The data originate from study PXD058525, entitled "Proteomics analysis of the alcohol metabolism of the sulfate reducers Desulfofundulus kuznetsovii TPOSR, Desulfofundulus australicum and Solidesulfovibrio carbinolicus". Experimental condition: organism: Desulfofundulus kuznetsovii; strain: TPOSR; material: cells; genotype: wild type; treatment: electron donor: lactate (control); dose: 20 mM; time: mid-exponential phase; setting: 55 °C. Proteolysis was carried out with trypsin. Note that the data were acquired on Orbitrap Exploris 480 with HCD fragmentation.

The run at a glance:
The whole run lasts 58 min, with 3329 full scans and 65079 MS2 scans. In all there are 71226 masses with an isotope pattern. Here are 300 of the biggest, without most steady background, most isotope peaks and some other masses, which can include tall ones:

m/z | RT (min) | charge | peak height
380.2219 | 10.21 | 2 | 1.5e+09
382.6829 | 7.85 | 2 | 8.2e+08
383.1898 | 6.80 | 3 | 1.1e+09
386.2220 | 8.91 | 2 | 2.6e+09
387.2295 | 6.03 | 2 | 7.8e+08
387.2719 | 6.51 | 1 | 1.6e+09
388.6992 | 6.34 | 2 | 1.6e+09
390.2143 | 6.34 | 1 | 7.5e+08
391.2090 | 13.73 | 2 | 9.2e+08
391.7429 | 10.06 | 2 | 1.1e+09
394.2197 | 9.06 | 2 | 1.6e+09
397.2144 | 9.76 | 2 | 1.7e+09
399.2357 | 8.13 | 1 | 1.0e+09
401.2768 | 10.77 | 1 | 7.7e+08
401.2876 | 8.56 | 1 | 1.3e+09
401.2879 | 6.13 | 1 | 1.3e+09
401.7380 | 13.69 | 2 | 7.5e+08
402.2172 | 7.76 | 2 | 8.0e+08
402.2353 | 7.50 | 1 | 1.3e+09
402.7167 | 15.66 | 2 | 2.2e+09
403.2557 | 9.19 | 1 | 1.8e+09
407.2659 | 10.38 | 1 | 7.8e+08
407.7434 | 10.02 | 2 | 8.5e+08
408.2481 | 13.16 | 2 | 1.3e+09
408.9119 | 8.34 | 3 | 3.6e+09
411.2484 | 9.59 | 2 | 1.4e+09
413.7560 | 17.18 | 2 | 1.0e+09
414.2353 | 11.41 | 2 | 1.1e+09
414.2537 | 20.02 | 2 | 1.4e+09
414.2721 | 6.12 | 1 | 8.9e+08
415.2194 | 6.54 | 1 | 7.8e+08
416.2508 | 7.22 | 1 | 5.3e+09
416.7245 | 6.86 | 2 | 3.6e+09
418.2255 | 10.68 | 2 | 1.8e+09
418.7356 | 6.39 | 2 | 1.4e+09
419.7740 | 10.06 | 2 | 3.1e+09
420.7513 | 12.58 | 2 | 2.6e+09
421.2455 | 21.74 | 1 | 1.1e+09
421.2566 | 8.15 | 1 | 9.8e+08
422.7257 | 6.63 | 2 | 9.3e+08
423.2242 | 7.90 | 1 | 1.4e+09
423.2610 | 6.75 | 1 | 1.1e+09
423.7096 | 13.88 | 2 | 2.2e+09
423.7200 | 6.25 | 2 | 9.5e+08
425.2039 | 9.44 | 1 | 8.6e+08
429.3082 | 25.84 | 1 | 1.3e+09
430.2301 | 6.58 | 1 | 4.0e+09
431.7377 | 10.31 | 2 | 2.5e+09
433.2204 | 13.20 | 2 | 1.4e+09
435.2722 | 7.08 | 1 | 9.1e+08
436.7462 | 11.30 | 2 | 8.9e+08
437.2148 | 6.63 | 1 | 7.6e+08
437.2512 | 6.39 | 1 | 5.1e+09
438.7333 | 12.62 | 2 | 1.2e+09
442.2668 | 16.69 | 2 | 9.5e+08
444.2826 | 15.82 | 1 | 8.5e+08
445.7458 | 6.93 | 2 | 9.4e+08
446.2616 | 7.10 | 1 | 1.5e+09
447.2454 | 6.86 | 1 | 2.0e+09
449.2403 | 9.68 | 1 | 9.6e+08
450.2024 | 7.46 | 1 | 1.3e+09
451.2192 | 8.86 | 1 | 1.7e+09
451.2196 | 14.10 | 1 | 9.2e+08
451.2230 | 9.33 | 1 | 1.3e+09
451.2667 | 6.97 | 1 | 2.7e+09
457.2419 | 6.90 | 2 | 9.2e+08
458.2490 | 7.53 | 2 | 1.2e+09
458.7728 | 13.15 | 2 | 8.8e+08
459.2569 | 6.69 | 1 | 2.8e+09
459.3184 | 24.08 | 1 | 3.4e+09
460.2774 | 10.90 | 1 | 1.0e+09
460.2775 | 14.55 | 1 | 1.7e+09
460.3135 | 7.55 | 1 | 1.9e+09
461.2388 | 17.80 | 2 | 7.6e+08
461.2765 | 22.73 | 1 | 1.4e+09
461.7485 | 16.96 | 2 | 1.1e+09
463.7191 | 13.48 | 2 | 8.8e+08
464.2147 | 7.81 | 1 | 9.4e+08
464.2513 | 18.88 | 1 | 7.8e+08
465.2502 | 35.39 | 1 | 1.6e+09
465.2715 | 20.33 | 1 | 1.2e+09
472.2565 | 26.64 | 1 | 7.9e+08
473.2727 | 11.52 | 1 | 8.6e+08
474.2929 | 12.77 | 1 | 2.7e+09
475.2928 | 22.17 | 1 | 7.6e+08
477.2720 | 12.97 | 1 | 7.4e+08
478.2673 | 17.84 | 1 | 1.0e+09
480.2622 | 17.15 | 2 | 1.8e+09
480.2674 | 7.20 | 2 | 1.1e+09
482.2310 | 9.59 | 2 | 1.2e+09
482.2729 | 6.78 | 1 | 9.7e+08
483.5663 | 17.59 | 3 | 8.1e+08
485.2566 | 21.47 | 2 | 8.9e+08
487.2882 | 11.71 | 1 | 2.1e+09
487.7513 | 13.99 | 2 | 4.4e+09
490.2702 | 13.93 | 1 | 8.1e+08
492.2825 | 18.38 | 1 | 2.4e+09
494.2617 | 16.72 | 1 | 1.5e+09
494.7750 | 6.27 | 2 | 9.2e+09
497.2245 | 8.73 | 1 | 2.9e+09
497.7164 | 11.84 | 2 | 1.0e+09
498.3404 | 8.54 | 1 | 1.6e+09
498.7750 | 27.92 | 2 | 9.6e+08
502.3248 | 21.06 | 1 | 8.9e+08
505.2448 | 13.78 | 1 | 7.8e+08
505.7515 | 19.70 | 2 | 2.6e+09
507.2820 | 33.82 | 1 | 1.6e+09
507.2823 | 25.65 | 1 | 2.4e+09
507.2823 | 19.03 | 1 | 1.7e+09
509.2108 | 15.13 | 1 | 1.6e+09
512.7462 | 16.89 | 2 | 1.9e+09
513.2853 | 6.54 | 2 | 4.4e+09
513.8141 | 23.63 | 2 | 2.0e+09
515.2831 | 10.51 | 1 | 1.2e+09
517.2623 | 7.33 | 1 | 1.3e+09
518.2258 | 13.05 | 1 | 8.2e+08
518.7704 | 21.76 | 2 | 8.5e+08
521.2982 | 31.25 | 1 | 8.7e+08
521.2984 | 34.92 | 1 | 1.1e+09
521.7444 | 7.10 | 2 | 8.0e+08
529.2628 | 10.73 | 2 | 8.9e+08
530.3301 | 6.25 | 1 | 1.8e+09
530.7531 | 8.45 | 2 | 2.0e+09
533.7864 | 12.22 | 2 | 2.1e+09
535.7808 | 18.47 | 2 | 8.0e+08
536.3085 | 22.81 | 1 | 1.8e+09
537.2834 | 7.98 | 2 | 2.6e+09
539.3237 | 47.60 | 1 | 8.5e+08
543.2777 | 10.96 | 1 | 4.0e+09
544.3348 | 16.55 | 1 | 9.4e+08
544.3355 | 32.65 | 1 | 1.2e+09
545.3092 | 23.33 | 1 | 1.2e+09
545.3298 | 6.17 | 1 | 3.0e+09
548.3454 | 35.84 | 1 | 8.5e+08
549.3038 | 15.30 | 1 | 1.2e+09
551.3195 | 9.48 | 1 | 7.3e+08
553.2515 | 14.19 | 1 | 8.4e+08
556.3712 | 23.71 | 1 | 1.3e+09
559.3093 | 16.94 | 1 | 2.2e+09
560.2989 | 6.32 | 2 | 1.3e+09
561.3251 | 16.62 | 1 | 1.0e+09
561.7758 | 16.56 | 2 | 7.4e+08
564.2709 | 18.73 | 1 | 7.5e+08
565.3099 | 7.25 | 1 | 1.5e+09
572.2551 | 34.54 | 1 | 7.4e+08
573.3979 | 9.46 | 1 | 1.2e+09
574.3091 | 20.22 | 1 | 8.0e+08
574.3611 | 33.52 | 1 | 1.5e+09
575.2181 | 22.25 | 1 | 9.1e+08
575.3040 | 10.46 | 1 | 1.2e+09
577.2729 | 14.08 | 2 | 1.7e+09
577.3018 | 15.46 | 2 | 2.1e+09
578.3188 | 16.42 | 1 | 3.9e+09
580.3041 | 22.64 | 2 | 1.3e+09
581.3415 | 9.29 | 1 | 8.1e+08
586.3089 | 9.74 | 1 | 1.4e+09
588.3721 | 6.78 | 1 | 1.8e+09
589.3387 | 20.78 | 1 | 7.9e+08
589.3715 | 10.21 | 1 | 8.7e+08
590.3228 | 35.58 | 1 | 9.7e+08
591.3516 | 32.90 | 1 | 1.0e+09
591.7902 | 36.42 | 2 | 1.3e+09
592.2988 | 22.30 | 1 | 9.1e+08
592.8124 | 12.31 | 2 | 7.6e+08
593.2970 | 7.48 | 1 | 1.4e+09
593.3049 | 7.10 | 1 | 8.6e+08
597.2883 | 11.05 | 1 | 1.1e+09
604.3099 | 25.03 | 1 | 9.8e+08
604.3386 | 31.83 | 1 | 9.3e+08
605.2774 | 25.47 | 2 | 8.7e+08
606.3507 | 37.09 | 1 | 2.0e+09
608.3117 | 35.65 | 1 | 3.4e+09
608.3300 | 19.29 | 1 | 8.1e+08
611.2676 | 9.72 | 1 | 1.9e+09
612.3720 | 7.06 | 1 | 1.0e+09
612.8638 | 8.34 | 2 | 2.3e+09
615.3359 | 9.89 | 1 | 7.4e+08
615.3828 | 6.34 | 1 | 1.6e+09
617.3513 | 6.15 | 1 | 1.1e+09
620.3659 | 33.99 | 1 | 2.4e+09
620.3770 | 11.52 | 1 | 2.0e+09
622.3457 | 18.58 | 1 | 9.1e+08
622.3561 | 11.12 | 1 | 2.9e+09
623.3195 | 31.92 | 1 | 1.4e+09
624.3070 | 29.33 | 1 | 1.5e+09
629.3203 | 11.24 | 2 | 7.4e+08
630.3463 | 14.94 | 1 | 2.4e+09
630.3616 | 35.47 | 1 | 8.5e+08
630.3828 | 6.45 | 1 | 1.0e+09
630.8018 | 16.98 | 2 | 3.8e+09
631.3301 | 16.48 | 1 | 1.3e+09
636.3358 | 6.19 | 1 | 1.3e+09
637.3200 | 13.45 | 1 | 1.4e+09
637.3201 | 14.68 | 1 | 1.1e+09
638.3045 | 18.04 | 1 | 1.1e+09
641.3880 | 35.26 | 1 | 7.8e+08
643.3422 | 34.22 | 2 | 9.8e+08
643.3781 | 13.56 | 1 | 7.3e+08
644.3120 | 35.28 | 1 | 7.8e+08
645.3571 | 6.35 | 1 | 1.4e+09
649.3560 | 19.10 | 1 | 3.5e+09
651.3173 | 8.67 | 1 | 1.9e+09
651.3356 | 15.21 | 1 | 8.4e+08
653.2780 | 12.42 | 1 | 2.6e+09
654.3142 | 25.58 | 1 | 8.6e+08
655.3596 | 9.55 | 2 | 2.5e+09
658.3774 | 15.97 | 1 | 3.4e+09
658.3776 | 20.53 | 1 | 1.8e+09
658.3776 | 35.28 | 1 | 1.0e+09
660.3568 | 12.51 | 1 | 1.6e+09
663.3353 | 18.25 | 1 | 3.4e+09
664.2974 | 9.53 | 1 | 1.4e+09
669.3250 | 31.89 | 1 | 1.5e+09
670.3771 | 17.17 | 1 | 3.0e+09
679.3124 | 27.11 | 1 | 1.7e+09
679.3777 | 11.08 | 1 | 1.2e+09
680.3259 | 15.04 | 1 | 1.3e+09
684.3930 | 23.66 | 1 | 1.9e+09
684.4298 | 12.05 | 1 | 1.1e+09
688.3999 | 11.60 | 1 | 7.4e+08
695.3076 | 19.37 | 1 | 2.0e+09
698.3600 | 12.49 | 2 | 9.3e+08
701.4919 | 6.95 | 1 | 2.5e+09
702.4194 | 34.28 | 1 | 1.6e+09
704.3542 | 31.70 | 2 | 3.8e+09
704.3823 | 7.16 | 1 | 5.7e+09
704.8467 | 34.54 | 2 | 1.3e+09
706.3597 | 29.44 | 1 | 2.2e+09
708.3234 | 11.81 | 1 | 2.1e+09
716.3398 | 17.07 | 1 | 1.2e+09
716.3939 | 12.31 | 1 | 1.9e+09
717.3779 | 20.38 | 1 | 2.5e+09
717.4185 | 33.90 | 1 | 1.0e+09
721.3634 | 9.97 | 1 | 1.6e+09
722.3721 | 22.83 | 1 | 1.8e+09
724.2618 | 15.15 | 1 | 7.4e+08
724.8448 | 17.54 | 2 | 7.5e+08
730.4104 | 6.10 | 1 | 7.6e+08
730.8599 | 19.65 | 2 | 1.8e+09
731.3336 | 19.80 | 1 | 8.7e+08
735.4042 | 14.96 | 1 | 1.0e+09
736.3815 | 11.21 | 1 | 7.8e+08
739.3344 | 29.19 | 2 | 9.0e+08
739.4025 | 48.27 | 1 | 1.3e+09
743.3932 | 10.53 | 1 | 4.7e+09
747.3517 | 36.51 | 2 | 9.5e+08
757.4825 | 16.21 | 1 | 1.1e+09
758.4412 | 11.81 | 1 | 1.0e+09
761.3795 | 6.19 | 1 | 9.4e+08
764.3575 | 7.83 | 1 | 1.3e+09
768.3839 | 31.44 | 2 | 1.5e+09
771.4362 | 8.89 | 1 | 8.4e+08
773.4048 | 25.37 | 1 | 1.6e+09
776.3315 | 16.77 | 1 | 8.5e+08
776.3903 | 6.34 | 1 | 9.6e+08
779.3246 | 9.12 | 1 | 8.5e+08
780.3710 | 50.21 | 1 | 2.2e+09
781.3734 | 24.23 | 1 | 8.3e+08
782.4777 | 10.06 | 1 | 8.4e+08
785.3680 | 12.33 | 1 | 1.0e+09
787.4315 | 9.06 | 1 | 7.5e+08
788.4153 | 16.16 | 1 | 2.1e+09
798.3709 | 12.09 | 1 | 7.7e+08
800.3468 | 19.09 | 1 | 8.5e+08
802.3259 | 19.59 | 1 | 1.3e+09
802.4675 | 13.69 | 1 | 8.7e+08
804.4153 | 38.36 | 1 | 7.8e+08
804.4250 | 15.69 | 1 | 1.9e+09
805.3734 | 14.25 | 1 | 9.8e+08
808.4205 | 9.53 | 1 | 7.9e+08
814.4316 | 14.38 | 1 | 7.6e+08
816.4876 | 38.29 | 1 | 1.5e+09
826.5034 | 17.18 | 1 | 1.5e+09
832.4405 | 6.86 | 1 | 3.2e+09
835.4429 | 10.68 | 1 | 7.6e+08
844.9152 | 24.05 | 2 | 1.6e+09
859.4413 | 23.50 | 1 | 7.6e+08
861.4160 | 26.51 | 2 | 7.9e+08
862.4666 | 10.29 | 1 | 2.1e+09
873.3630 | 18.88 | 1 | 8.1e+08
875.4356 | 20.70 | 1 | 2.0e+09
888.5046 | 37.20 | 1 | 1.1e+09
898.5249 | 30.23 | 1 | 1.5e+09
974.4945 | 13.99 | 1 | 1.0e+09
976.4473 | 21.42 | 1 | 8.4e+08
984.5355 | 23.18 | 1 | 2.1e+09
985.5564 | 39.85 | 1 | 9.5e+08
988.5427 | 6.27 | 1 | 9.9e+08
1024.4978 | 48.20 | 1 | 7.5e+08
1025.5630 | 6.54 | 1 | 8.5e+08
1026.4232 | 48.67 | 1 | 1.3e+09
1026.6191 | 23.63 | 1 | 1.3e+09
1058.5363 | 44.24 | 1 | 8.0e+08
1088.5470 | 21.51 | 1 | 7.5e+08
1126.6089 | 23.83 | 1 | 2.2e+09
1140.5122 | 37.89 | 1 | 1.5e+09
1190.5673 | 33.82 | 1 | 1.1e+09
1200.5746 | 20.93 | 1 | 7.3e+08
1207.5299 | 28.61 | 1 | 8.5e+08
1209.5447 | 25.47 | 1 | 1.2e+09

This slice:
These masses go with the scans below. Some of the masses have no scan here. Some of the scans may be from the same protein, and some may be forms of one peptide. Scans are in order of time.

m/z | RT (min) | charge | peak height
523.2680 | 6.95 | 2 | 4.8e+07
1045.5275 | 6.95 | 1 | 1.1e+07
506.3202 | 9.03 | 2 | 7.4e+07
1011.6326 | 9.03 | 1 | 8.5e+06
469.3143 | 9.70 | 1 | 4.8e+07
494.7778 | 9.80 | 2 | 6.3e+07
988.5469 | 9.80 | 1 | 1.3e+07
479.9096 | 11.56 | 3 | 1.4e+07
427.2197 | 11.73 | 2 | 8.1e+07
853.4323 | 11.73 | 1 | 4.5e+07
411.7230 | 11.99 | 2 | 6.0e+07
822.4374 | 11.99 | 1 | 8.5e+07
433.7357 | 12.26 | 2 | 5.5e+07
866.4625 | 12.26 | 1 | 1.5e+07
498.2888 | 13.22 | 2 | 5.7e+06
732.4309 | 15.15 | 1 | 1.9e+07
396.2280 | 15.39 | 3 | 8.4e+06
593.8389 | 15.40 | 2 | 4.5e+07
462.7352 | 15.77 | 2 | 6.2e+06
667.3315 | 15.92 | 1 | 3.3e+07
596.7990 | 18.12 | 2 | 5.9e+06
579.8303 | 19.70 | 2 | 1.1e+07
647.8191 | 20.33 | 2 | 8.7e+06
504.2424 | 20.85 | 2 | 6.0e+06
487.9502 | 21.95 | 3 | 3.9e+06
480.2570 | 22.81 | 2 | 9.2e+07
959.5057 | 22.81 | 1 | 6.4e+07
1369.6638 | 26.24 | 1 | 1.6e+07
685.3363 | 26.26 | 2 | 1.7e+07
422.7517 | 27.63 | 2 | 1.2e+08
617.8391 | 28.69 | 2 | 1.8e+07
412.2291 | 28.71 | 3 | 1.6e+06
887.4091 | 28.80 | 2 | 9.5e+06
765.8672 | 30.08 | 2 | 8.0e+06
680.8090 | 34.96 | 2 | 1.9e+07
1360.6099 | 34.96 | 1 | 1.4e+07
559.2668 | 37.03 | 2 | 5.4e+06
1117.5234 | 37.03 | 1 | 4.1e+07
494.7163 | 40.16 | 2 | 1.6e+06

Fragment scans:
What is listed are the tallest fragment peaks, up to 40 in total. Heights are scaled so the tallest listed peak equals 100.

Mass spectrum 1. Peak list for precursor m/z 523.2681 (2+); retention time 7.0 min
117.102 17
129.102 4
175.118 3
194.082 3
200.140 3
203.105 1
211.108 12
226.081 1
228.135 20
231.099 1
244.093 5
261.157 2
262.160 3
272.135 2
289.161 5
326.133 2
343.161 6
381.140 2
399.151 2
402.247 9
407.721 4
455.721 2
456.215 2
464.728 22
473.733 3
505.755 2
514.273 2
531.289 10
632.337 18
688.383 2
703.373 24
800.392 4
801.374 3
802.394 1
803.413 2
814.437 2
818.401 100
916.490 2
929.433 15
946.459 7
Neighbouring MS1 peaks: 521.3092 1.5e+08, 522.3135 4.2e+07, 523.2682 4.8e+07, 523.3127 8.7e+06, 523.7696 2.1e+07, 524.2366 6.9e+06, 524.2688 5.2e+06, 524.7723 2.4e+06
Match: VQDATEINR 99%
From: L-lactate dehydrogenase complex protein LldG (SAMN02745219_00335, A0A1M6B7G7, Desulfofundulus thermosubterraneus)
Peaks accounted for:
* 818.401 = y_7
* 703.373 = y_6
* 464.728 = y_8-18^2+
* 228.135 = b_2
* 632.337 = y_5
* 929.433 = y_8-17
* 211.108 = b_2-17
* 531.289 = y_4
* 402.247 = y_3
* 946.459 = y_8
* 343.161 = b_3
* 289.161 = y_2
* 244.093 = int QD
* 800.392 = y_7-18
* 801.374 = y_7-17
* 175.118 = y_1
* 473.733 = y_8^2+
* 200.140 = a_2
* 326.133 = b_3-17
* 272.135 = y_2-17
* 231.099 = int TE
* 203.105 = int TE-28

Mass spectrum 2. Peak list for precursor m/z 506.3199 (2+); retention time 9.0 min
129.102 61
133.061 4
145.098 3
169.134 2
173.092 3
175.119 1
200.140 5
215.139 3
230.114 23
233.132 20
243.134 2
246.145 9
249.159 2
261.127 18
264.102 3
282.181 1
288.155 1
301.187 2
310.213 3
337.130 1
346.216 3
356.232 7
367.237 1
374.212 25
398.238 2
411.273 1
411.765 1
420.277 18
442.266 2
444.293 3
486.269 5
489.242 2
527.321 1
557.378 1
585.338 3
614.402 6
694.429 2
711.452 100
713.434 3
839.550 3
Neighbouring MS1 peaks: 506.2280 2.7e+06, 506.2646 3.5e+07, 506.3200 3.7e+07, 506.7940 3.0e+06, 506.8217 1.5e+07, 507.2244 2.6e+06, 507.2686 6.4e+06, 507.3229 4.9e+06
Match: TAKPGIVIGR 99%
From: Small ribosomal subunit protein uS3 (rpsC, A0A1M6G884, Desulfofundulus thermosubterraneus)
Peaks accounted for:
* 711.452 = y_7
* 420.277 = y_8^2+
* 356.232 = y_7^2+
* 614.402 = y_6
* 200.140 = int AK
* 173.092 = b_2
* 839.550 = y_8
* 145.098 = a_2
* 444.293 = y_4
* 301.187 = b_3
* 398.238 = b_4
* 694.429 = y_7-17
* 557.378 = y_5
* 367.237 = int PGIV
* 411.765 = y_8-17^2+
* 175.119 = y_1

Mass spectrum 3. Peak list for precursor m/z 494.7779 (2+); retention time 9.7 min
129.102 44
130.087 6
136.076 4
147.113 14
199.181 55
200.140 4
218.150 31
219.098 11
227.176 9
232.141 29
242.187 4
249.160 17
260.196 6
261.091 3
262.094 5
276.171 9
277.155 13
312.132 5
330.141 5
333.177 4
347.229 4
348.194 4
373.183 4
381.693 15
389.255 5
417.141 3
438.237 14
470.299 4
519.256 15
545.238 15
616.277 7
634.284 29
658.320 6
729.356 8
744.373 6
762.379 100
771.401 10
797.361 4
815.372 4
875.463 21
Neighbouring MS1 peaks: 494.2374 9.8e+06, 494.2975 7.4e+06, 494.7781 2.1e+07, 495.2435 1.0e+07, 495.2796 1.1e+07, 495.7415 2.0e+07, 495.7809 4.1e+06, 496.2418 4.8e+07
Match: IIKDWDAK 99%
From: Small ribosomal subunit protein uS3 (rpsC, A0A1M6G884, Desulfofundulus thermosubterraneus)
Peaks accounted for:
* 762.379 = y_6
* 199.181 = a_2
* 129.102 = y_1-18
* 218.150 = y_2
* 634.284 = y_5
* 875.463 = y_7
* 381.693 = y_6^2+
* 519.256 = y_4
* 545.238 = int KDWD
* 147.113 = y_1
* 438.237 = y_7^2+
* 771.401 = b_6
* 227.176 = b_2
* 616.277 = y_5-18
* 744.373 = y_6-18
* 130.087 = y_1-17
* 200.140 = y_2-18
* 242.187 = int IK
* 373.183 = y_6-17^2+
* 333.177 = y_3
* 470.299 = b_4
* 417.141 = int DWD

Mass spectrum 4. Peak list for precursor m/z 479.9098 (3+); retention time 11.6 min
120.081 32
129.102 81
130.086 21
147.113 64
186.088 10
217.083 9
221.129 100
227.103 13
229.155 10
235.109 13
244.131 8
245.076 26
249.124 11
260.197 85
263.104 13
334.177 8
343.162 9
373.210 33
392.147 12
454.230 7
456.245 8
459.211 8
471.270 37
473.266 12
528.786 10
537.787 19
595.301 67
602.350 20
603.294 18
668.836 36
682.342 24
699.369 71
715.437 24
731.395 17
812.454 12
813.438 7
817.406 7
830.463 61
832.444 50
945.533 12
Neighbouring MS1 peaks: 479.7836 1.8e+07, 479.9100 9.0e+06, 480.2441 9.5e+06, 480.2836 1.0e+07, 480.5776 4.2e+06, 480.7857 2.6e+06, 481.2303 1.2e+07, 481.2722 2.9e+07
Match: TFDEITKTEPEK 99%
From: Large ribosomal subunit protein uL2 (rplB, A0A1M6G831, Desulfofundulus thermosubterraneus)
Peaks accounted for:
* 221.129 = a_2
* 129.102 = y_1-18
* 595.301 = y_10^2+
* 147.113 = y_1
* 832.444 = y_7
* 668.836 = y_11^2+
* 373.210 = y_3
* 120.081 = immonium F
* 245.076 = int DE
* 130.086 = y_1-17
* 537.787 = y_9^2+
* 603.294 = y_5
* 731.395 = y_6
* 235.109 = int FD-28
* 263.104 = int FD
* 227.103 = int EP
* 473.266 = y_8^2+
* 392.147 = int FDE
* 945.533 = y_8
* 249.124 = b_2
* 528.786 = y_9-18^2+
* 217.083 = int DE-28
* 459.211 = int DEIT
* 456.245 = int KTEP
* 817.406 = b_7-18

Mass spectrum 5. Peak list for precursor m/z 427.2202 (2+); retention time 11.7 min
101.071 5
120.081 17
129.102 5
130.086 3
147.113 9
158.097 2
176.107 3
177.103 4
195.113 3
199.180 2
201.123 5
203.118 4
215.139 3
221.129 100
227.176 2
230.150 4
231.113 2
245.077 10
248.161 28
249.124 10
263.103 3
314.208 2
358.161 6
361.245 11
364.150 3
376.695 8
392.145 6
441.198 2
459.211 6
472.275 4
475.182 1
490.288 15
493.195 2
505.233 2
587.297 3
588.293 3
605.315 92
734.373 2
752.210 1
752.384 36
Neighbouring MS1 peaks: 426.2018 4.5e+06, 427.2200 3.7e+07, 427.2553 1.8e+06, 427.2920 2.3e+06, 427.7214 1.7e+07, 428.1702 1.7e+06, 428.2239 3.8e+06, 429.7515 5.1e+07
Compared with scan 4, the neutral mass is about 584.28 Da lighter. Recurring here: scan 4's b_2 and y_1. Shifted by that mass, divided by the ion's charge: that scan's y_7 to 248.161 (y_2 here), y_8 to 361.245 (y_3 here), y_11^2+ to 376.695 (y_6^2+ here).
Match: TFDEITK 99%
From: Large ribosomal subunit protein uL2 (rplB, A0A1M6G831, Desulfofundulus thermosubterraneus)
Peaks accounted for:
* 221.129 = a_2
* 605.315 = y_5
* 752.384 = y_6
* 248.161 = y_2
* 120.081 = immonium F
* 490.288 = y_4
* 361.245 = y_3
* 245.077 = int DE
* 249.124 = b_2
* 147.113 = y_1
* 376.695 = y_6^2+
* 459.211 = int DEIT
* 358.161 = int DEI
* 392.145 = int FDE
* 129.102 = y_1-18
* 230.150 = y_2-18
* 472.275 = y_4-18
* 130.086 = y_1-17
* 588.293 = y_5-17
* 215.139 = int IT
* 263.103 = int FD
* 364.150 = b_3
* 493.195 = b_4
* 231.113 = b_2-18
* 734.373 = y_6-18
* 505.233 = int FDEI
* 475.182 = b_4-18

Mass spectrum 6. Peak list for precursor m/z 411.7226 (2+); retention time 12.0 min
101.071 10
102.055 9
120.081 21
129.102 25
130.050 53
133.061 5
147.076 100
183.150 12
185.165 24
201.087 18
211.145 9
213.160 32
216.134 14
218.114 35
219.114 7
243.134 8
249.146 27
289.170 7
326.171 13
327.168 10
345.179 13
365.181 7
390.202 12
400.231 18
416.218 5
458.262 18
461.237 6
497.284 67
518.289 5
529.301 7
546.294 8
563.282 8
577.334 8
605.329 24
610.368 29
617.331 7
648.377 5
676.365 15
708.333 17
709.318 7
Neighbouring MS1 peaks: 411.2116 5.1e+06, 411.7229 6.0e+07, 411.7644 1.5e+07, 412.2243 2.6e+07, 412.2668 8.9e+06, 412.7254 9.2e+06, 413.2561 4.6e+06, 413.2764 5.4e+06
Match: SKELFAQ 98%
From: Glutamate-1-semialdehyde 2,1-aminomutase (hemL, A0A1M6L7K0, Desulfofundulus thermosubterraneus)
Peaks accounted for:
* 147.076 = y_1
* 130.050 = y_1-17
* 218.114 = y_2
* 605.329 = b_5
* 120.081 = immonium F
* 458.262 = b_4
* 201.087 = y_2-17
* 676.365 = b_6
* 216.134 = b_2
* 345.179 = b_3
* 390.202 = int ELF
* 101.071 = immonium Q
* 327.168 = b_3-18
* 102.055 = immonium E
* 243.134 = int EL
* 577.334 = a_5
* 219.114 = int FA
* 365.181 = y_3
* 461.237 = y_4-17
* 648.377 = a_6

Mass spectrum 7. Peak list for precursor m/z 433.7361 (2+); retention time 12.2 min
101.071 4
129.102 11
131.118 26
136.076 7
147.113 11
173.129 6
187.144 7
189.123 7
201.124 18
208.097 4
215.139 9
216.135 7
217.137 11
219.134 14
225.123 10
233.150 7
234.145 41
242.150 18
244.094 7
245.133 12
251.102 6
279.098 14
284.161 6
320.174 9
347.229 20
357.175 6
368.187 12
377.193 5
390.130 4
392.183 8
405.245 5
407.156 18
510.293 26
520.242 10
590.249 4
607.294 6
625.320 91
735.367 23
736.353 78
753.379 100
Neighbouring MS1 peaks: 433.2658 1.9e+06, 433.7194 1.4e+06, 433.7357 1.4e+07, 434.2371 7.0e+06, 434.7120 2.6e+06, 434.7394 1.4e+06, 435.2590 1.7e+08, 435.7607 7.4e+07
Match: IQDYLSK 99%
From: Nitrogen fixation protein NifU (SAMN02745219_02286, A0A1M6IDA3, Desulfofundulus thermosubterraneus)
Peaks accounted for:
* 753.379 = y_6
* 625.320 = y_5
* 736.353 = y_6-17
* 234.145 = y_2
* 510.293 = y_4
* 735.367 = y_6-18
* 347.229 = y_3
* 201.124 = int LS
* 242.150 = b_2
* 407.156 = int QDY
* 279.098 = int DY
* 368.187 = y_6-18^2+
* 129.102 = y_1-18
* 147.113 = y_1
* 225.123 = b_2-17
* 520.242 = b_4
* 392.183 = int DYL
* 136.076 = immonium Y
* 244.094 = int QD
* 216.135 = y_2-18
* 251.102 = int DY-28
* 173.129 = int LS-28
* 357.175 = b_3
* 377.193 = y_6^2+
* 101.071 = immonium Q

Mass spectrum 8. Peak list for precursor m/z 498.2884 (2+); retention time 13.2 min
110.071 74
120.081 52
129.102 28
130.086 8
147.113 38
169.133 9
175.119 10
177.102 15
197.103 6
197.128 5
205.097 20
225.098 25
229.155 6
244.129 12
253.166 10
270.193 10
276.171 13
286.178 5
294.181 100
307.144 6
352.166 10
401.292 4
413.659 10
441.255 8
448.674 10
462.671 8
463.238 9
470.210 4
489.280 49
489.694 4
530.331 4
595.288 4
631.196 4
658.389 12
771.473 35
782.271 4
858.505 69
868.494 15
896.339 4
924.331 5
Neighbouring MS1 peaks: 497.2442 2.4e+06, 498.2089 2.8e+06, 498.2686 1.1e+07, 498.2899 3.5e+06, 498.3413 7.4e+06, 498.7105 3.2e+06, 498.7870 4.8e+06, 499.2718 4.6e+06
Match: no reliable match

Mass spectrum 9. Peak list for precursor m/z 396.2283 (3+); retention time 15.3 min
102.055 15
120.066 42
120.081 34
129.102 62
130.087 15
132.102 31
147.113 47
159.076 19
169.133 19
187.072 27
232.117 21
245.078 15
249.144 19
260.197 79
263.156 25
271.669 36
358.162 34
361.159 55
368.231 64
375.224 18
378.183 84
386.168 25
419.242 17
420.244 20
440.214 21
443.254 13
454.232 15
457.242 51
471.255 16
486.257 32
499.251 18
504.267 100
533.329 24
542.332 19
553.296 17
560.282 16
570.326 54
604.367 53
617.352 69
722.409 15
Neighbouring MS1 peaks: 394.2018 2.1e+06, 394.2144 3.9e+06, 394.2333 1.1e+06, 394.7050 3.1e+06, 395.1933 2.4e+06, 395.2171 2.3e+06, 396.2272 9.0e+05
Match: VKDNIIEDIK 99%
From: Nitrogen fixation protein NifU (SAMN02745219_02286, A0A1M6IDA3, Desulfofundulus thermosubterraneus)
Peaks accounted for:
* 504.267 = y_4
* 260.197 = y_2
* 617.352 = y_5
* 129.102 = y_1-18
* 570.326 = b_5
* 457.242 = b_4
* 147.113 = y_1
* 358.162 = int IED
* 486.257 = y_4-18
* 440.214 = b_4-17
* 542.332 = a_5
* 375.224 = y_3
* 553.296 = b_5-17
* 471.255 = y_8-18^2+
* 130.087 = y_1-17
* 102.055 = immonium E

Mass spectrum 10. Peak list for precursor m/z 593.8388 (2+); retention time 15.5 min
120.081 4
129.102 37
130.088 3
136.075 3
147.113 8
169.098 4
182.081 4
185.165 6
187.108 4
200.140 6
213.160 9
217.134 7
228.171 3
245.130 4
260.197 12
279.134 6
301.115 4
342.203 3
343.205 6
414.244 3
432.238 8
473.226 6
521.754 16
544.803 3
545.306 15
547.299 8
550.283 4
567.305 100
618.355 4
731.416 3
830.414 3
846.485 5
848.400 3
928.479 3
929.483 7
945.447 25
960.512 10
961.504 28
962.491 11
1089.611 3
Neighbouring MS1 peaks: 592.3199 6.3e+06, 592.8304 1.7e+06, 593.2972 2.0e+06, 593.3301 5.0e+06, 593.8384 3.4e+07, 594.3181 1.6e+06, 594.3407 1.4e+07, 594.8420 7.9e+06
Match: VKDNIIEDIK 90%
From: Nitrogen fixation protein NifU (SAMN02745219_02286, A0A1M6IDA3, Desulfofundulus thermosubterraneus)
Peaks accounted for:
* 129.102 = y_1-18
* 260.197 = y_2
* 147.113 = y_1
* 228.171 = b_2
* 342.203 = b_6^2+
* 130.088 = y_1-17

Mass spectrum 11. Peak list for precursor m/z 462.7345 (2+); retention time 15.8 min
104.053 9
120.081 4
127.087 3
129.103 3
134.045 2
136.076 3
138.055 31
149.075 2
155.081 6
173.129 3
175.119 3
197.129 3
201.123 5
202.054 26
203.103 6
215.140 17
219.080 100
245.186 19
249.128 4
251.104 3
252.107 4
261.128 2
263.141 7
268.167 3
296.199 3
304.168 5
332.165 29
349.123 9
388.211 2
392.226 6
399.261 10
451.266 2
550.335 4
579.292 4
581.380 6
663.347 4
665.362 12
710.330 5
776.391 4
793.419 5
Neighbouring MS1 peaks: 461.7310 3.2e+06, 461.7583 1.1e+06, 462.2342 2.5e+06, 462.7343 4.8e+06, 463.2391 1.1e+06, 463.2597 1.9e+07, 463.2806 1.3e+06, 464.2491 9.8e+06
Match: MQDYLVR 90%
From: Adenosylhomocysteinase (ahcY, A0A1M6EJK1, Desulfofundulus thermosubterraneus)
Peaks accounted for:
* 665.362 = y_5
* 104.053 = immonium M
* 793.419 = y_6
* 550.335 = y_4
* 776.391 = y_6-17
* 136.076 = immonium Y
* 175.119 = y_1
* 388.211 = y_6-18^2+

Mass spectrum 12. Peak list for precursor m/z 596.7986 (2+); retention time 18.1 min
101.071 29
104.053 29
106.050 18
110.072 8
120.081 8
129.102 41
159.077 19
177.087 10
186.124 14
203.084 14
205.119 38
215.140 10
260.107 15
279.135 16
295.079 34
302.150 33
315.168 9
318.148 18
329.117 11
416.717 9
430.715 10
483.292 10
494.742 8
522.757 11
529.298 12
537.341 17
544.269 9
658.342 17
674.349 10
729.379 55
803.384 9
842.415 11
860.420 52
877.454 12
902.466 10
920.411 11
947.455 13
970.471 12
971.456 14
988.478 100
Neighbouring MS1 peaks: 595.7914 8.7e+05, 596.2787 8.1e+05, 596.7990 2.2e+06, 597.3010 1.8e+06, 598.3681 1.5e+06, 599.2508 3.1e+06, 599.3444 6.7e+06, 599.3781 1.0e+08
Match: GKTIEEAMQVS 50% or GKTLEEAMQVS 50%
These differ only by I and L, which have the same mass.
From: Nitrogen fixation protein NifU (SAMN02745219_02286, A0A1M6IDA3, Desulfofundulus thermosubterraneus)
Fragments explained for the first candidate:
* 988.478 = b_9
* 729.379 = b_7
* 860.420 = b_8
* 205.119 = y_2
* 101.071 = immonium Q
* 104.053 = immonium M
* 106.050 = y_1
* 658.342 = b_6
* 260.107 = int MQ
* 186.124 = b_2
* 971.456 = b_9-17
* 203.084 = int AM
* 529.298 = b_5
* 970.471 = b_9-18
* 842.415 = b_8-18
* 430.715 = b_8^2+
* 215.140 = int TI
* 315.168 = y_3-18
* 494.742 = b_9^2+

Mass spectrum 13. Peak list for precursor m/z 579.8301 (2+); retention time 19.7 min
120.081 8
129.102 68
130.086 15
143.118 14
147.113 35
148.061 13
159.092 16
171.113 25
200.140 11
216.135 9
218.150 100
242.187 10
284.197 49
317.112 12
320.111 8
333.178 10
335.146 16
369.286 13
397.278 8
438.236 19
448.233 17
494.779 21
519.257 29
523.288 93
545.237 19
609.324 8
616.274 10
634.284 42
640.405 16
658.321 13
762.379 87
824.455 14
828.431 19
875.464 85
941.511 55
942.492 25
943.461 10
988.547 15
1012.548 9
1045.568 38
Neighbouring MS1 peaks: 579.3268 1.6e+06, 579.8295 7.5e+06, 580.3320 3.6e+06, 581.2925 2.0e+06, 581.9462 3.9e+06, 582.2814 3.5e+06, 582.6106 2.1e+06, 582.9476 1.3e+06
Match: LGIIKDWDAK 50% or IGIIKDWDAK 50%
These differ only by I and L, which have the same mass.
From: Small ribosomal subunit protein uS3 (rpsC, A0A1M6G884, Desulfofundulus thermosubterraneus)
Fragments explained for the first candidate:
* 218.150 = y_2
* 523.288 = y_9^2+
* 762.379 = y_6
* 875.464 = y_7
* 129.102 = y_1-18
* 941.511 = b_8
* 284.197 = b_3
* 634.284 = y_5
* 1045.568 = y_9
* 147.113 = y_1
* 519.257 = y_4
* 171.113 = b_2
* 494.779 = y_8^2+
* 438.236 = y_7^2+
* 545.237 = int KDWD
* 159.092 = immonium W
* 640.405 = b_6
* 130.086 = y_1-17
* 988.547 = y_8
* 143.118 = a_2
* 369.286 = a_4
* 200.140 = y_2-18
* 616.274 = y_5-18
* 242.187 = int IK
* 333.178 = y_3
* 1012.548 = b_9
* 397.278 = b_4

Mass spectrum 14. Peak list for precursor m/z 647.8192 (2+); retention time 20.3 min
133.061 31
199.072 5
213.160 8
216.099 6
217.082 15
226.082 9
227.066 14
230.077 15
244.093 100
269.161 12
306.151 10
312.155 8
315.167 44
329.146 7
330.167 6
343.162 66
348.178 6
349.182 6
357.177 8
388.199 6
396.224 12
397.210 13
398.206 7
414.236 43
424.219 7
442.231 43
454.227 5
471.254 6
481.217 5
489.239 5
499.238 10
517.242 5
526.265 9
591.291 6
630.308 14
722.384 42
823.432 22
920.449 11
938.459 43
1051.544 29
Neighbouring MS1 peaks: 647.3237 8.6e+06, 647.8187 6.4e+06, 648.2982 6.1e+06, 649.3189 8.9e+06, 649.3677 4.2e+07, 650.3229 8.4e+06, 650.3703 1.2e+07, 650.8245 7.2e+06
Match: DQIDTPVQEHL 99%
From: Small ribosomal subunit protein uS4 (rpsD, A0A1M4Z049, Desulfofundulus australicus)
Peaks accounted for:
* 244.093 = b_2
* 938.459 = y_8
* 722.384 = y_6
* 1051.544 = y_9
* 823.432 = y_7
* 217.082 = int DT
* 227.066 = b_2-17
* 269.161 = y_2
* 920.449 = y_8-18
* 526.265 = y_4
* 226.082 = b_2-18
* 357.177 = b_3
* 312.155 = int IDT-18
* 398.206 = y_3
* 330.167 = int IDT
* 591.291 = int PVQEH
* 216.099 = a_2
* 454.227 = int PVQE
* 199.072 = int DT-18

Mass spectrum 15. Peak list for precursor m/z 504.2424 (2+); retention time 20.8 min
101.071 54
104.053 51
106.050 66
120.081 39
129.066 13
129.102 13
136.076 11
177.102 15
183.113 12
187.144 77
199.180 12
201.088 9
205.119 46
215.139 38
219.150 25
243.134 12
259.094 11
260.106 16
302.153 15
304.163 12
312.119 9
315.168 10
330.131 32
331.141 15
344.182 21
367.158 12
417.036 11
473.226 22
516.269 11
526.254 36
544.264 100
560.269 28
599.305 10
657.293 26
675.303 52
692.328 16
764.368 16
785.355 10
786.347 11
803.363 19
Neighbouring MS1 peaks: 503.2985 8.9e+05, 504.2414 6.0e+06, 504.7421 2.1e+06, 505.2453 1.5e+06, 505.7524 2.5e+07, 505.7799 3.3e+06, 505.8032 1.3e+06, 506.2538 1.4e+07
Match: TIEEAMQVS 50% or TLEEAMQVS 50%
These differ only by I and L, which have the same mass.
From: Nitrogen fixation protein NifU (SAMN02745219_02286, A0A1M6IDA3, Desulfofundulus thermosubterraneus)
Fragments explained for the first candidate:
* 544.264 = b_5
* 187.144 = a_2
* 106.050 = y_1
* 101.071 = immonium Q
* 675.303 = b_6
* 104.053 = immonium M
* 205.119 = y_2
* 215.139 = b_2
* 526.254 = b_5-18
* 330.131 = int EEA
* 657.293 = b_6-18
* 473.226 = b_4
* 344.182 = b_3
* 803.363 = b_7
* 260.106 = int MQ
* 243.134 = int IE
* 259.094 = int EE
* 516.269 = a_5
* 315.168 = y_3-18
* 785.355 = b_7-18
* 312.119 = int EEA-18
* 201.088 = int EA

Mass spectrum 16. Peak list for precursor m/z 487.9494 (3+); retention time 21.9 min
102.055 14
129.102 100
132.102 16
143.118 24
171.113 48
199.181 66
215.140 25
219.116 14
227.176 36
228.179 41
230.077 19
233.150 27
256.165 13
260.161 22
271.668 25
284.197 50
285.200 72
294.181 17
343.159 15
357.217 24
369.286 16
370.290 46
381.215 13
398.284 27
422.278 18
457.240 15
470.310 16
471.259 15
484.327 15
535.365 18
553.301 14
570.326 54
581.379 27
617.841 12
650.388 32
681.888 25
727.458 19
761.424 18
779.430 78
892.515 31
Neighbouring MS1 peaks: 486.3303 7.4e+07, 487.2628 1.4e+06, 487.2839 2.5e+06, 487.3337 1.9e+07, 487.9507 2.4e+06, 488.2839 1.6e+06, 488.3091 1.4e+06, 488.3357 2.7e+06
Against scan 9, this peptide measures about 275.16 Da heavier. Recurring here: that scan's b_4 and b_5. Moved by the same mass: scan 9's y_1 to 422.278 (y_3 here), y_2 to 535.365 (y_4 here), y_3 to 650.388 (y_5 here), y_4 to 779.430 (y_6 here), y_5 to 892.515 (y_7 here).
Match: VKDNIIEDIKFK 99%
From: Nitrogen fixation protein NifU (SAMN02745219_02286, A0A1M6IDA3, Desulfofundulus thermosubterraneus)
Peaks accounted for:
* 129.102 = y_1-18
* 779.430 = y_6
* 570.326 = b_5
* 650.388 = y_5
* 892.515 = y_7
* 681.888 = y_11^2+
* 422.278 = y_3
* 535.365 = y_4
* 761.424 = y_6-18
* 294.181 = y_2
* 471.259 = int KDNI
* 457.240 = b_4
* 343.159 = int DNI
* 553.301 = b_5-17
* 102.055 = immonium E
* 381.215 = y_6-18^2+
* 617.841 = y_10^2+

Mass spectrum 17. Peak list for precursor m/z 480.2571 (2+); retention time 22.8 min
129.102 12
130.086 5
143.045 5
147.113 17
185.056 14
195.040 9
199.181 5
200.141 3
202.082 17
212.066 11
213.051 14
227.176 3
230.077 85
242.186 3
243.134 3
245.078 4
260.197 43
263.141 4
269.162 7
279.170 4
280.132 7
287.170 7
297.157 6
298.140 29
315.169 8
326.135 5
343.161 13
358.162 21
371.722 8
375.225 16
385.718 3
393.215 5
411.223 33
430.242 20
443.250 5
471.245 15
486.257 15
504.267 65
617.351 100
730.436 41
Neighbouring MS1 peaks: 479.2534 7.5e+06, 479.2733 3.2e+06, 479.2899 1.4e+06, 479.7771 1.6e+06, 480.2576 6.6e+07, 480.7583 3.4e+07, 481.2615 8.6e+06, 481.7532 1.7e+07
Relative to scan 9, the neutral mass is about 227.16 Da lighter. The peaks in common include scan 9's y_1, y_2, y_3, y_4 and y_5. Shifted by that mass: that scan's b_4 to 230.077 (b_2 here), b_5 to 343.161 (b_3 here).
Match: DNIIEDIK 98%
From: Nitrogen fixation protein NifU (SAMN02745219_02286, A0A1M6IDA3, Desulfofundulus thermosubterraneus)
Peaks accounted for:
* 617.351 = y_5
* 230.077 = b_2
* 504.267 = y_4
* 260.197 = y_2
* 730.436 = y_6
* 358.162 = int IED
* 202.082 = a_2
* 147.113 = y_1
* 375.225 = y_3
* 486.257 = y_4-18
* 471.245 = int IIED
* 213.051 = b_2-17
* 343.161 = b_3
* 129.102 = y_1-18
* 212.066 = b_2-18
* 315.169 = a_3
* 130.086 = y_1-17
* 199.181 = int II-28
* 326.135 = b_3-17
* 245.078 = int ED
* 242.186 = y_2-18
* 243.134 = int IE
* 227.176 = int II

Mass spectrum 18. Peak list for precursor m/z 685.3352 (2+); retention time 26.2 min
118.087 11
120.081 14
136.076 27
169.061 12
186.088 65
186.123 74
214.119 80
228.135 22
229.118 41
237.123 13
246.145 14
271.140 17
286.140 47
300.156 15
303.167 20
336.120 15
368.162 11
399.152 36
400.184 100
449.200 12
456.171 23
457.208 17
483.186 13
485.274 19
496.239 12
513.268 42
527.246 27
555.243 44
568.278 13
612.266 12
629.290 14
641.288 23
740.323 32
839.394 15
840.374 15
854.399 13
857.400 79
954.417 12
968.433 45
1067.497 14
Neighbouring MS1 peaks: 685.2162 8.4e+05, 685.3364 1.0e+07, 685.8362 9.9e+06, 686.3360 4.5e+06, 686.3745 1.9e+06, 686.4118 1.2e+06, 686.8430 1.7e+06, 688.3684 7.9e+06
Match: NVGEIPDADGVGQV 99%
From: Nitrogen fixation protein NifU (SAMN02745219_02286, A0A1M6IDA3, Desulfofundulus thermosubterraneus)
Peaks accounted for:
* 400.184 = b_4
* 214.119 = b_2
* 857.400 = y_9
* 186.123 = a_2
* 186.088 = int GQ
* 286.140 = y_3-17
* 968.433 = b_10
* 555.243 = int PDADGV
* 513.268 = b_5
* 229.118 = y_2-17
* 399.152 = int PDAD
* 456.171 = int PDADG
* 228.135 = y_2-18
* 303.167 = y_3
* 485.274 = a_5
* 271.140 = b_3
* 840.374 = y_9-17
* 300.156 = int GEI
* 839.394 = y_9-18
* 1067.497 = b_11
* 246.145 = y_2
* 496.239 = b_5-17
* 118.087 = y_1

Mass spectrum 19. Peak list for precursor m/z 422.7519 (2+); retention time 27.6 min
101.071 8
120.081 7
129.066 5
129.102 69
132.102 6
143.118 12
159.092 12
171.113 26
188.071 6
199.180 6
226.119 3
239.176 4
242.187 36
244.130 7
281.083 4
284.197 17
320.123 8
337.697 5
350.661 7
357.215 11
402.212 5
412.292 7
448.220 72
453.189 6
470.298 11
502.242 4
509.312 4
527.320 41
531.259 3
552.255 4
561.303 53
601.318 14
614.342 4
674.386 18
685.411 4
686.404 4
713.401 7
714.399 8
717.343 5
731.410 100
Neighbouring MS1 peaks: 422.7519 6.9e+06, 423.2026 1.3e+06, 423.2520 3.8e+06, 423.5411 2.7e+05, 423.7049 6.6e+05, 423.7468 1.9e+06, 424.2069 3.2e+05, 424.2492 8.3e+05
Match: LGIIKDW 50% or IGIIKDW 50%
These differ only by I and L, which have the same mass.
From: Small ribosomal subunit protein uS3 (rpsC, A0A1M6G884, Desulfofundulus thermosubterraneus)
Fragments explained for the first candidate:
* 731.410 = y_6
* 448.220 = y_3
* 561.303 = y_4
* 242.187 = int IK
* 171.113 = b_2
* 674.386 = y_5
* 284.197 = b_3
* 143.118 = a_2
* 159.092 = immonium W
* 357.215 = int IKD
* 470.298 = int IIKD
* 320.123 = y_2
* 713.401 = y_6-18
* 244.130 = int KD
* 412.292 = int GIIK
* 337.697 = y_5^2+

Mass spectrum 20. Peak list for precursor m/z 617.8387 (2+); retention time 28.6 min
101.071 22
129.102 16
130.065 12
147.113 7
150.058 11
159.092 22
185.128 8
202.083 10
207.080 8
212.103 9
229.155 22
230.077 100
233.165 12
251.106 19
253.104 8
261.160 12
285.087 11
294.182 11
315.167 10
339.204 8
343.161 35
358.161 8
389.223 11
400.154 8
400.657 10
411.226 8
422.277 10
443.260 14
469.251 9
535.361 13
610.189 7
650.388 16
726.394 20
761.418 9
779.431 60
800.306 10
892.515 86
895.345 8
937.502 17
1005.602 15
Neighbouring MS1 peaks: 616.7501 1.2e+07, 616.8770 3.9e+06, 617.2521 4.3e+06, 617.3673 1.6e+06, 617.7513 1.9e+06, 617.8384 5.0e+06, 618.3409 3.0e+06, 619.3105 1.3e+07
Relative to scan 16, the neutral mass is about 227.16 Da lighter. The peaks in common include scan 16's y_2, y_3, y_4, y_5, y_6 and y_7. Moved by the same mass: scan 16's b_4 to 230.077 (b_2 here), b_5 to 343.161 (b_3 here).
Match: DNIIEDIKFK 99%
From: Nitrogen fixation protein NifU (SAMN02745219_02286, A0A1M6IDA3, Desulfofundulus thermosubterraneus)
Peaks accounted for:
* 230.077 = b_2
* 892.515 = y_7
* 779.431 = y_6
* 343.161 = b_3
* 129.102 = y_1-18
* 650.388 = y_5
* 1005.602 = y_8
* 535.361 = y_4
* 294.182 = y_2
* 422.277 = y_3
* 202.083 = a_2
* 315.167 = a_3
* 761.418 = y_6-18
* 358.161 = int IED
* 147.113 = y_1

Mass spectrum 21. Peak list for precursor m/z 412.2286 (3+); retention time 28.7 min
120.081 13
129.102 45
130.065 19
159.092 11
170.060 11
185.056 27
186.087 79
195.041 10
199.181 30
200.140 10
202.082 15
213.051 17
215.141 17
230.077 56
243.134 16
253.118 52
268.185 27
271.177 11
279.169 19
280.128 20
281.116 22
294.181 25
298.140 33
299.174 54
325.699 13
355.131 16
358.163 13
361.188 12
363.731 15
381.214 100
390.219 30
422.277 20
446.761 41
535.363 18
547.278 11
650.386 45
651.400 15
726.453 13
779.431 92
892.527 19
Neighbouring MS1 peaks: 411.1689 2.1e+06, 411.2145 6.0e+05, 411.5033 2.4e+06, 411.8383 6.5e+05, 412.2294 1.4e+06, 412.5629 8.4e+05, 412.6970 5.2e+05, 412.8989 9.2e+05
The same neutral mass as scan 20, at another charge and at about the same time. Recurring here: scan 20's b_2, y_2, y_3, y_4, y_5 and y_6.
Match: DNIIEDIKFK 99%
From: Nitrogen fixation protein NifU (SAMN02745219_02286, A0A1M6IDA3, Desulfofundulus thermosubterraneus)
Peaks accounted for:
* 381.214 = y_6-18^2+
* 779.431 = y_6
* 230.077 = b_2
* 129.102 = y_1-18
* 650.386 = y_5
* 446.761 = y_7^2+
* 390.219 = y_6^2+
* 268.185 = y_4^2+
* 294.181 = y_2
* 422.277 = y_3
* 535.363 = y_4
* 213.051 = b_2-17
* 215.141 = int IE-28
* 243.134 = int IE
* 202.082 = a_2
* 120.081 = immonium F
* 358.163 = int IED
* 325.699 = y_5^2+

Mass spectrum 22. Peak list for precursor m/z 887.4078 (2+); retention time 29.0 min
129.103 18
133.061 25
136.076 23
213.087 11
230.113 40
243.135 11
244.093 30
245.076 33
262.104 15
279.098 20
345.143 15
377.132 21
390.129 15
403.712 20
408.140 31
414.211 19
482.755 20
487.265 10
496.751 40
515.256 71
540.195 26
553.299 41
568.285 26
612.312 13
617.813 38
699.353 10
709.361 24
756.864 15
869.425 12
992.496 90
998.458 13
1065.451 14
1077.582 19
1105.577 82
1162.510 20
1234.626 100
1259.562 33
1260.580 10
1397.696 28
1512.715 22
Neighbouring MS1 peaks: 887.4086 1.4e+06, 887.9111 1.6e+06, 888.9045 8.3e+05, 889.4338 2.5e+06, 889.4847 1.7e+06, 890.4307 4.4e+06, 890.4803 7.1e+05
Match: AADRTPPPWLEYDEN 99%
From: Small ribosomal subunit protein uS4 (rpsD, A0A1M4Z049, Desulfofundulus australicus)
Peaks accounted for:
* 1234.626 = b_11
* 992.496 = b_9
* 1105.577 = b_10
* 515.256 = b_5
* 553.299 = b_10^2+
* 230.113 = a_3
* 496.751 = b_9^2+
* 617.813 = b_11^2+
* 1259.562 = y_10
* 245.076 = y_2-17
* 408.140 = int EYD
* 244.093 = y_2-18
* 1397.696 = b_12
* 540.195 = y_4
* 133.061 = y_1
* 709.361 = b_7
* 136.076 = immonium Y
* 1512.715 = b_13
* 377.132 = y_3
* 1162.510 = y_9
* 403.712 = b_8^2+
* 279.098 = int YD
* 414.211 = b_4
* 1077.582 = a_10
* 756.864 = b_13^2+
* 262.104 = y_2
* 390.129 = int EYD-18
* 1065.451 = y_8
* 612.312 = b_6
* 243.135 = int LE
* 699.353 = b_12^2+
* 487.265 = a_5

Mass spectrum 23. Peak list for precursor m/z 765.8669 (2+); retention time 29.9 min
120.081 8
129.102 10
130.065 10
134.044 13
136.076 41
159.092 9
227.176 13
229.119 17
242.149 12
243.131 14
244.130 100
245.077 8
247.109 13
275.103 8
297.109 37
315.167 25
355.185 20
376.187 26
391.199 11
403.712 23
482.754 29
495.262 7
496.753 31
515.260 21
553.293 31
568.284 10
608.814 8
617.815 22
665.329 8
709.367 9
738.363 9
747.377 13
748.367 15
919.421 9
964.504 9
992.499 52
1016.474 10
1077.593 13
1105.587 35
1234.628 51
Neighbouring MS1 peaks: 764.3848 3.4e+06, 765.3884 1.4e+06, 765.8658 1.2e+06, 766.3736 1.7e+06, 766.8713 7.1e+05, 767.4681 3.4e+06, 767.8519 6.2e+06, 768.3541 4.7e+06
Against scan 22, this peptide measures about 243.08 Da lighter. The peaks in common include that scan's b_7, b_8^2+, b_9, b_9^2+, b_10, b_10^2+, b_11 and b_11^2+. Shifted by that mass: scan 22's y_4 to 297.109 (y_2 here), y_9 to 919.421 (y_7 here), y_10 to 1016.474 (y_8 here).
Match: AADRTPPPWLEYD 99%
From: Small ribosomal subunit protein uS4 (rpsD, A0A1M4Z049, Desulfofundulus australicus)
Peaks accounted for:
* 992.499 = b_9
* 1234.628 = b_11
* 136.076 = immonium Y
* 297.109 = y_2
* 1105.587 = b_10
* 553.293 = b_10^2+
* 496.753 = b_9^2+
* 403.712 = b_8^2+
* 617.815 = b_11^2+
* 515.260 = b_5
* 355.185 = b_7^2+
* 1077.593 = a_10
* 134.044 = y_1
* 1016.474 = y_8
* 919.421 = y_7
* 159.092 = immonium W
* 964.504 = a_9
* 709.367 = b_7
* 608.814 = b_11-18^2+

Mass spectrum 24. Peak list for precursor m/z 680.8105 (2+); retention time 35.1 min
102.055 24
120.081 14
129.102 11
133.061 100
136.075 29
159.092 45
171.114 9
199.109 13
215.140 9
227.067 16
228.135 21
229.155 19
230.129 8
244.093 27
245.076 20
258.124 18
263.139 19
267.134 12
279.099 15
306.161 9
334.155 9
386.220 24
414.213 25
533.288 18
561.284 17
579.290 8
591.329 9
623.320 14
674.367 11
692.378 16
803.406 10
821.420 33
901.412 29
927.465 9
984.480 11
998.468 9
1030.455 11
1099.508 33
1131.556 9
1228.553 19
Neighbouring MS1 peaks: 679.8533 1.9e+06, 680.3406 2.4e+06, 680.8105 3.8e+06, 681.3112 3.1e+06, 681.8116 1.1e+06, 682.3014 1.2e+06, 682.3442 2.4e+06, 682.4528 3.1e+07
Compared with scan 22, the neutral mass is about 413.19 Da lighter. Recurring here: scan 22's y_1. Moved by the same mass: scan 22's b_9 to 579.290 (b_5 here), b_10 to 692.378 (b_6 here), b_11 to 821.420 (b_7 here), b_12 to 984.480 (b_8 here), b_13 to 1099.508 (b_9 here).
Match: TPPPWLEYDEN 99%
From: Small ribosomal subunit protein uS4 (rpsD, A0A1M4Z049, Desulfofundulus australicus)
Peaks accounted for:
* 133.061 = y_1
* 159.092 = immonium W
* 1099.508 = b_9
* 821.420 = b_7
* 136.075 = immonium Y
* 244.093 = y_2-18
* 102.055 = immonium E
* 245.076 = y_2-17
* 1228.553 = b_10
* 561.284 = b_5-18
* 692.378 = b_6
* 279.099 = int YD
* 623.320 = int PPWLE
* 199.109 = b_2
* 984.480 = b_8
* 674.367 = b_6-18
* 803.406 = b_7-18
* 591.329 = int PPPWL
* 171.114 = a_2
* 579.290 = b_5

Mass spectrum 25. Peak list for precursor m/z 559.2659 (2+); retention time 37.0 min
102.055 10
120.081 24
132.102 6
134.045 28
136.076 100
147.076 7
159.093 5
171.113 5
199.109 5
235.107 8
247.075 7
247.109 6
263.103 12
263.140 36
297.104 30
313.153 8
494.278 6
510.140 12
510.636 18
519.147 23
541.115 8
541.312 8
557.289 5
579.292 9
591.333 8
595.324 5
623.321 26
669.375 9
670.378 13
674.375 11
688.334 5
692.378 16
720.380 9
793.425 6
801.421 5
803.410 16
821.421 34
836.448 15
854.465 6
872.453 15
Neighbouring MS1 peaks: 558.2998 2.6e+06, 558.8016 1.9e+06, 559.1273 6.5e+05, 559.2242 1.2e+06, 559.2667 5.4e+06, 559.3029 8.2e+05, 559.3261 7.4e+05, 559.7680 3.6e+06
Against scan 24, the neutral mass is about 243.09 Da lighter. Shared peaks include that scan's b_2, b_5, b_6 and b_7.
Match: TPPPWLEYD 99%
From: Small ribosomal subunit protein uS4 (rpsD, A0A1M4Z049, Desulfofundulus australicus)
Peaks accounted for:
* 136.076 = immonium Y
* 821.421 = b_7
* 297.104 = y_2
* 134.045 = y_1
* 623.321 = int PPWLE
* 803.410 = b_7-18
* 692.378 = b_6
* 674.375 = b_6-18
* 102.055 = immonium E
* 579.292 = b_5
* 591.333 = int PPPWL
* 494.278 = int PPWL
* 793.425 = a_7
* 171.113 = a_2
* 159.093 = immonium W
* 199.109 = b_2

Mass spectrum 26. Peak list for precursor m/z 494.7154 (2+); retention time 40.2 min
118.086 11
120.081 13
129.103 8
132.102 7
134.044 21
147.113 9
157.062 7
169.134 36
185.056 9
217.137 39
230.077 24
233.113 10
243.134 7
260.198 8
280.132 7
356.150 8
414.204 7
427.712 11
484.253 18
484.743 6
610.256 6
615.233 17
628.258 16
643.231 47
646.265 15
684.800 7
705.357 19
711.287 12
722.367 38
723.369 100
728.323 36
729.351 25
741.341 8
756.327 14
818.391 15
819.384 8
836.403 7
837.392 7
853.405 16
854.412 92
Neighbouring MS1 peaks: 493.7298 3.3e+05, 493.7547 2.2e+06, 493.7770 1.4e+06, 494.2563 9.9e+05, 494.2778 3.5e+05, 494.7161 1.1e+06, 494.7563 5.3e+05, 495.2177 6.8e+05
Match: unidentified

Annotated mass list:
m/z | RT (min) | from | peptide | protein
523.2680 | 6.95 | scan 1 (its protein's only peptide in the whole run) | VQDATEINR | L-lactate dehydrogenase complex protein LldG (A0A1M6B7G7) (rests on one peptide)
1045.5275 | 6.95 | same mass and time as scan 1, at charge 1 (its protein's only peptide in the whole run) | VQDATEINR | L-lactate dehydrogenase complex protein LldG (A0A1M6B7G7) (rests on one peptide)
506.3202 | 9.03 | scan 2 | TAKPGIVIGR | rpsC
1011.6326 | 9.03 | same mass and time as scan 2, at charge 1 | TAKPGIVIGR | rpsC
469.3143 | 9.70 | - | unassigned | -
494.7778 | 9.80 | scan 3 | IIKDWDAK | rpsC
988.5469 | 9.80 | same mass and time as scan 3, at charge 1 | IIKDWDAK | rpsC
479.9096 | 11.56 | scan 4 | TFDEITKTEPEK | rplB
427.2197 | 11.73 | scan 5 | TFDEITK | rplB
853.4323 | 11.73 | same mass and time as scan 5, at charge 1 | TFDEITK | rplB
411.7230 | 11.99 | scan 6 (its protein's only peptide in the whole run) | SKELFAQ | hemL (rests on one peptide)
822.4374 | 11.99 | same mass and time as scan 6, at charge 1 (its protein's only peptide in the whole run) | SKELFAQ | hemL (rests on one peptide)
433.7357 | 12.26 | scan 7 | IQDYLSK | Nitrogen fixation protein NifU (A0A1M6IDA3)
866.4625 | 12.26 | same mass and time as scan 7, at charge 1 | IQDYLSK | Nitrogen fixation protein NifU (A0A1M6IDA3)
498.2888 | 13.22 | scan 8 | unassigned | -
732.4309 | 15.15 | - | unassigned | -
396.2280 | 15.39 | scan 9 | VKDNIIEDIK | Nitrogen fixation protein NifU (A0A1M6IDA3)
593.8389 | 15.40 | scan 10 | VKDNIIEDIK | Nitrogen fixation protein NifU (A0A1M6IDA3)
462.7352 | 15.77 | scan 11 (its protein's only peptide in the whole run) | MQDYLVR | ahcY (rests on one peptide)
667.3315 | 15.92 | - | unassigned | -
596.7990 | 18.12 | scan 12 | GKTIEEAMQVS (I or L uncertain) | Nitrogen fixation protein NifU (A0A1M6IDA3)
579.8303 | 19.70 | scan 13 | LGIIKDWDAK (I or L uncertain) | rpsC
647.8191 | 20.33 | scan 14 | DQIDTPVQEHL | rpsD
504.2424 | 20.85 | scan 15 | TIEEAMQVS (I or L uncertain) | Nitrogen fixation protein NifU (A0A1M6IDA3)
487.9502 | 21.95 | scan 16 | VKDNIIEDIKFK | Nitrogen fixation protein NifU (A0A1M6IDA3)
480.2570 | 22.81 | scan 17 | DNIIEDIK | Nitrogen fixation protein NifU (A0A1M6IDA3)
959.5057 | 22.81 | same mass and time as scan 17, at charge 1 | DNIIEDIK | Nitrogen fixation protein NifU (A0A1M6IDA3)
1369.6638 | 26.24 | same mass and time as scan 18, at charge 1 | NVGEIPDADGVGQV | Nitrogen fixation protein NifU (A0A1M6IDA3)
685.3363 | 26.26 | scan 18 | NVGEIPDADGVGQV | Nitrogen fixation protein NifU (A0A1M6IDA3)
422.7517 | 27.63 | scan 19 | LGIIKDW (I or L uncertain) | rpsC
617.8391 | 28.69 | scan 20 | DNIIEDIKFK | Nitrogen fixation protein NifU (A0A1M6IDA3)
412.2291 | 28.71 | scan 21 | DNIIEDIKFK | Nitrogen fixation protein NifU (A0A1M6IDA3)
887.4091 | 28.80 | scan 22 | AADRTPPPWLEYDEN | rpsD
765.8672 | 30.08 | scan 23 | AADRTPPPWLEYD | rpsD
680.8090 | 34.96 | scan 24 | TPPPWLEYDEN | rpsD
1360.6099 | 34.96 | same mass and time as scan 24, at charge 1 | TPPPWLEYDEN | rpsD
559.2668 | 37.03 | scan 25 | TPPPWLEYD | rpsD
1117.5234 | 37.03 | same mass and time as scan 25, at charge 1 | TPPPWLEYD | rpsD
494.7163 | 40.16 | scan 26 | unassigned | -

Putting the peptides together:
- Scans 2, 3, 13 and 19: 4 peptides of Small ribosomal subunit protein uS3 (rpsC, A0A1M6G884, Desulfofundulus thermosubterraneus). These scans cover residues 12-21 and 70-79 of its 229 residues.
- Scans 4 and 5: 2 peptides of Large ribosomal subunit protein uL2 (rplB, A0A1M6G831, Desulfofundulus thermosubterraneus). These scans cover residues 20-31 of its 274 residues.
- Scans 7, 9, 10, 12, 15, 16, 17, 18, 20 and 21: 8 peptides of Nitrogen fixation protein NifU (SAMN02745219_02286, A0A1M6IDA3, Desulfofundulus thermosubterraneus). These scans cover residues 15-28, 43-54, 74-84 and 114-120 of its 125 residues.
- Scans 14, 22, 23, 24 and 25: 5 peptides of Small ribosomal subunit protein uS4 (rpsD, A0A1M4Z049, Desulfofundulus australicus). These scans cover residues 164-178 and 191-201 of its 208 residues.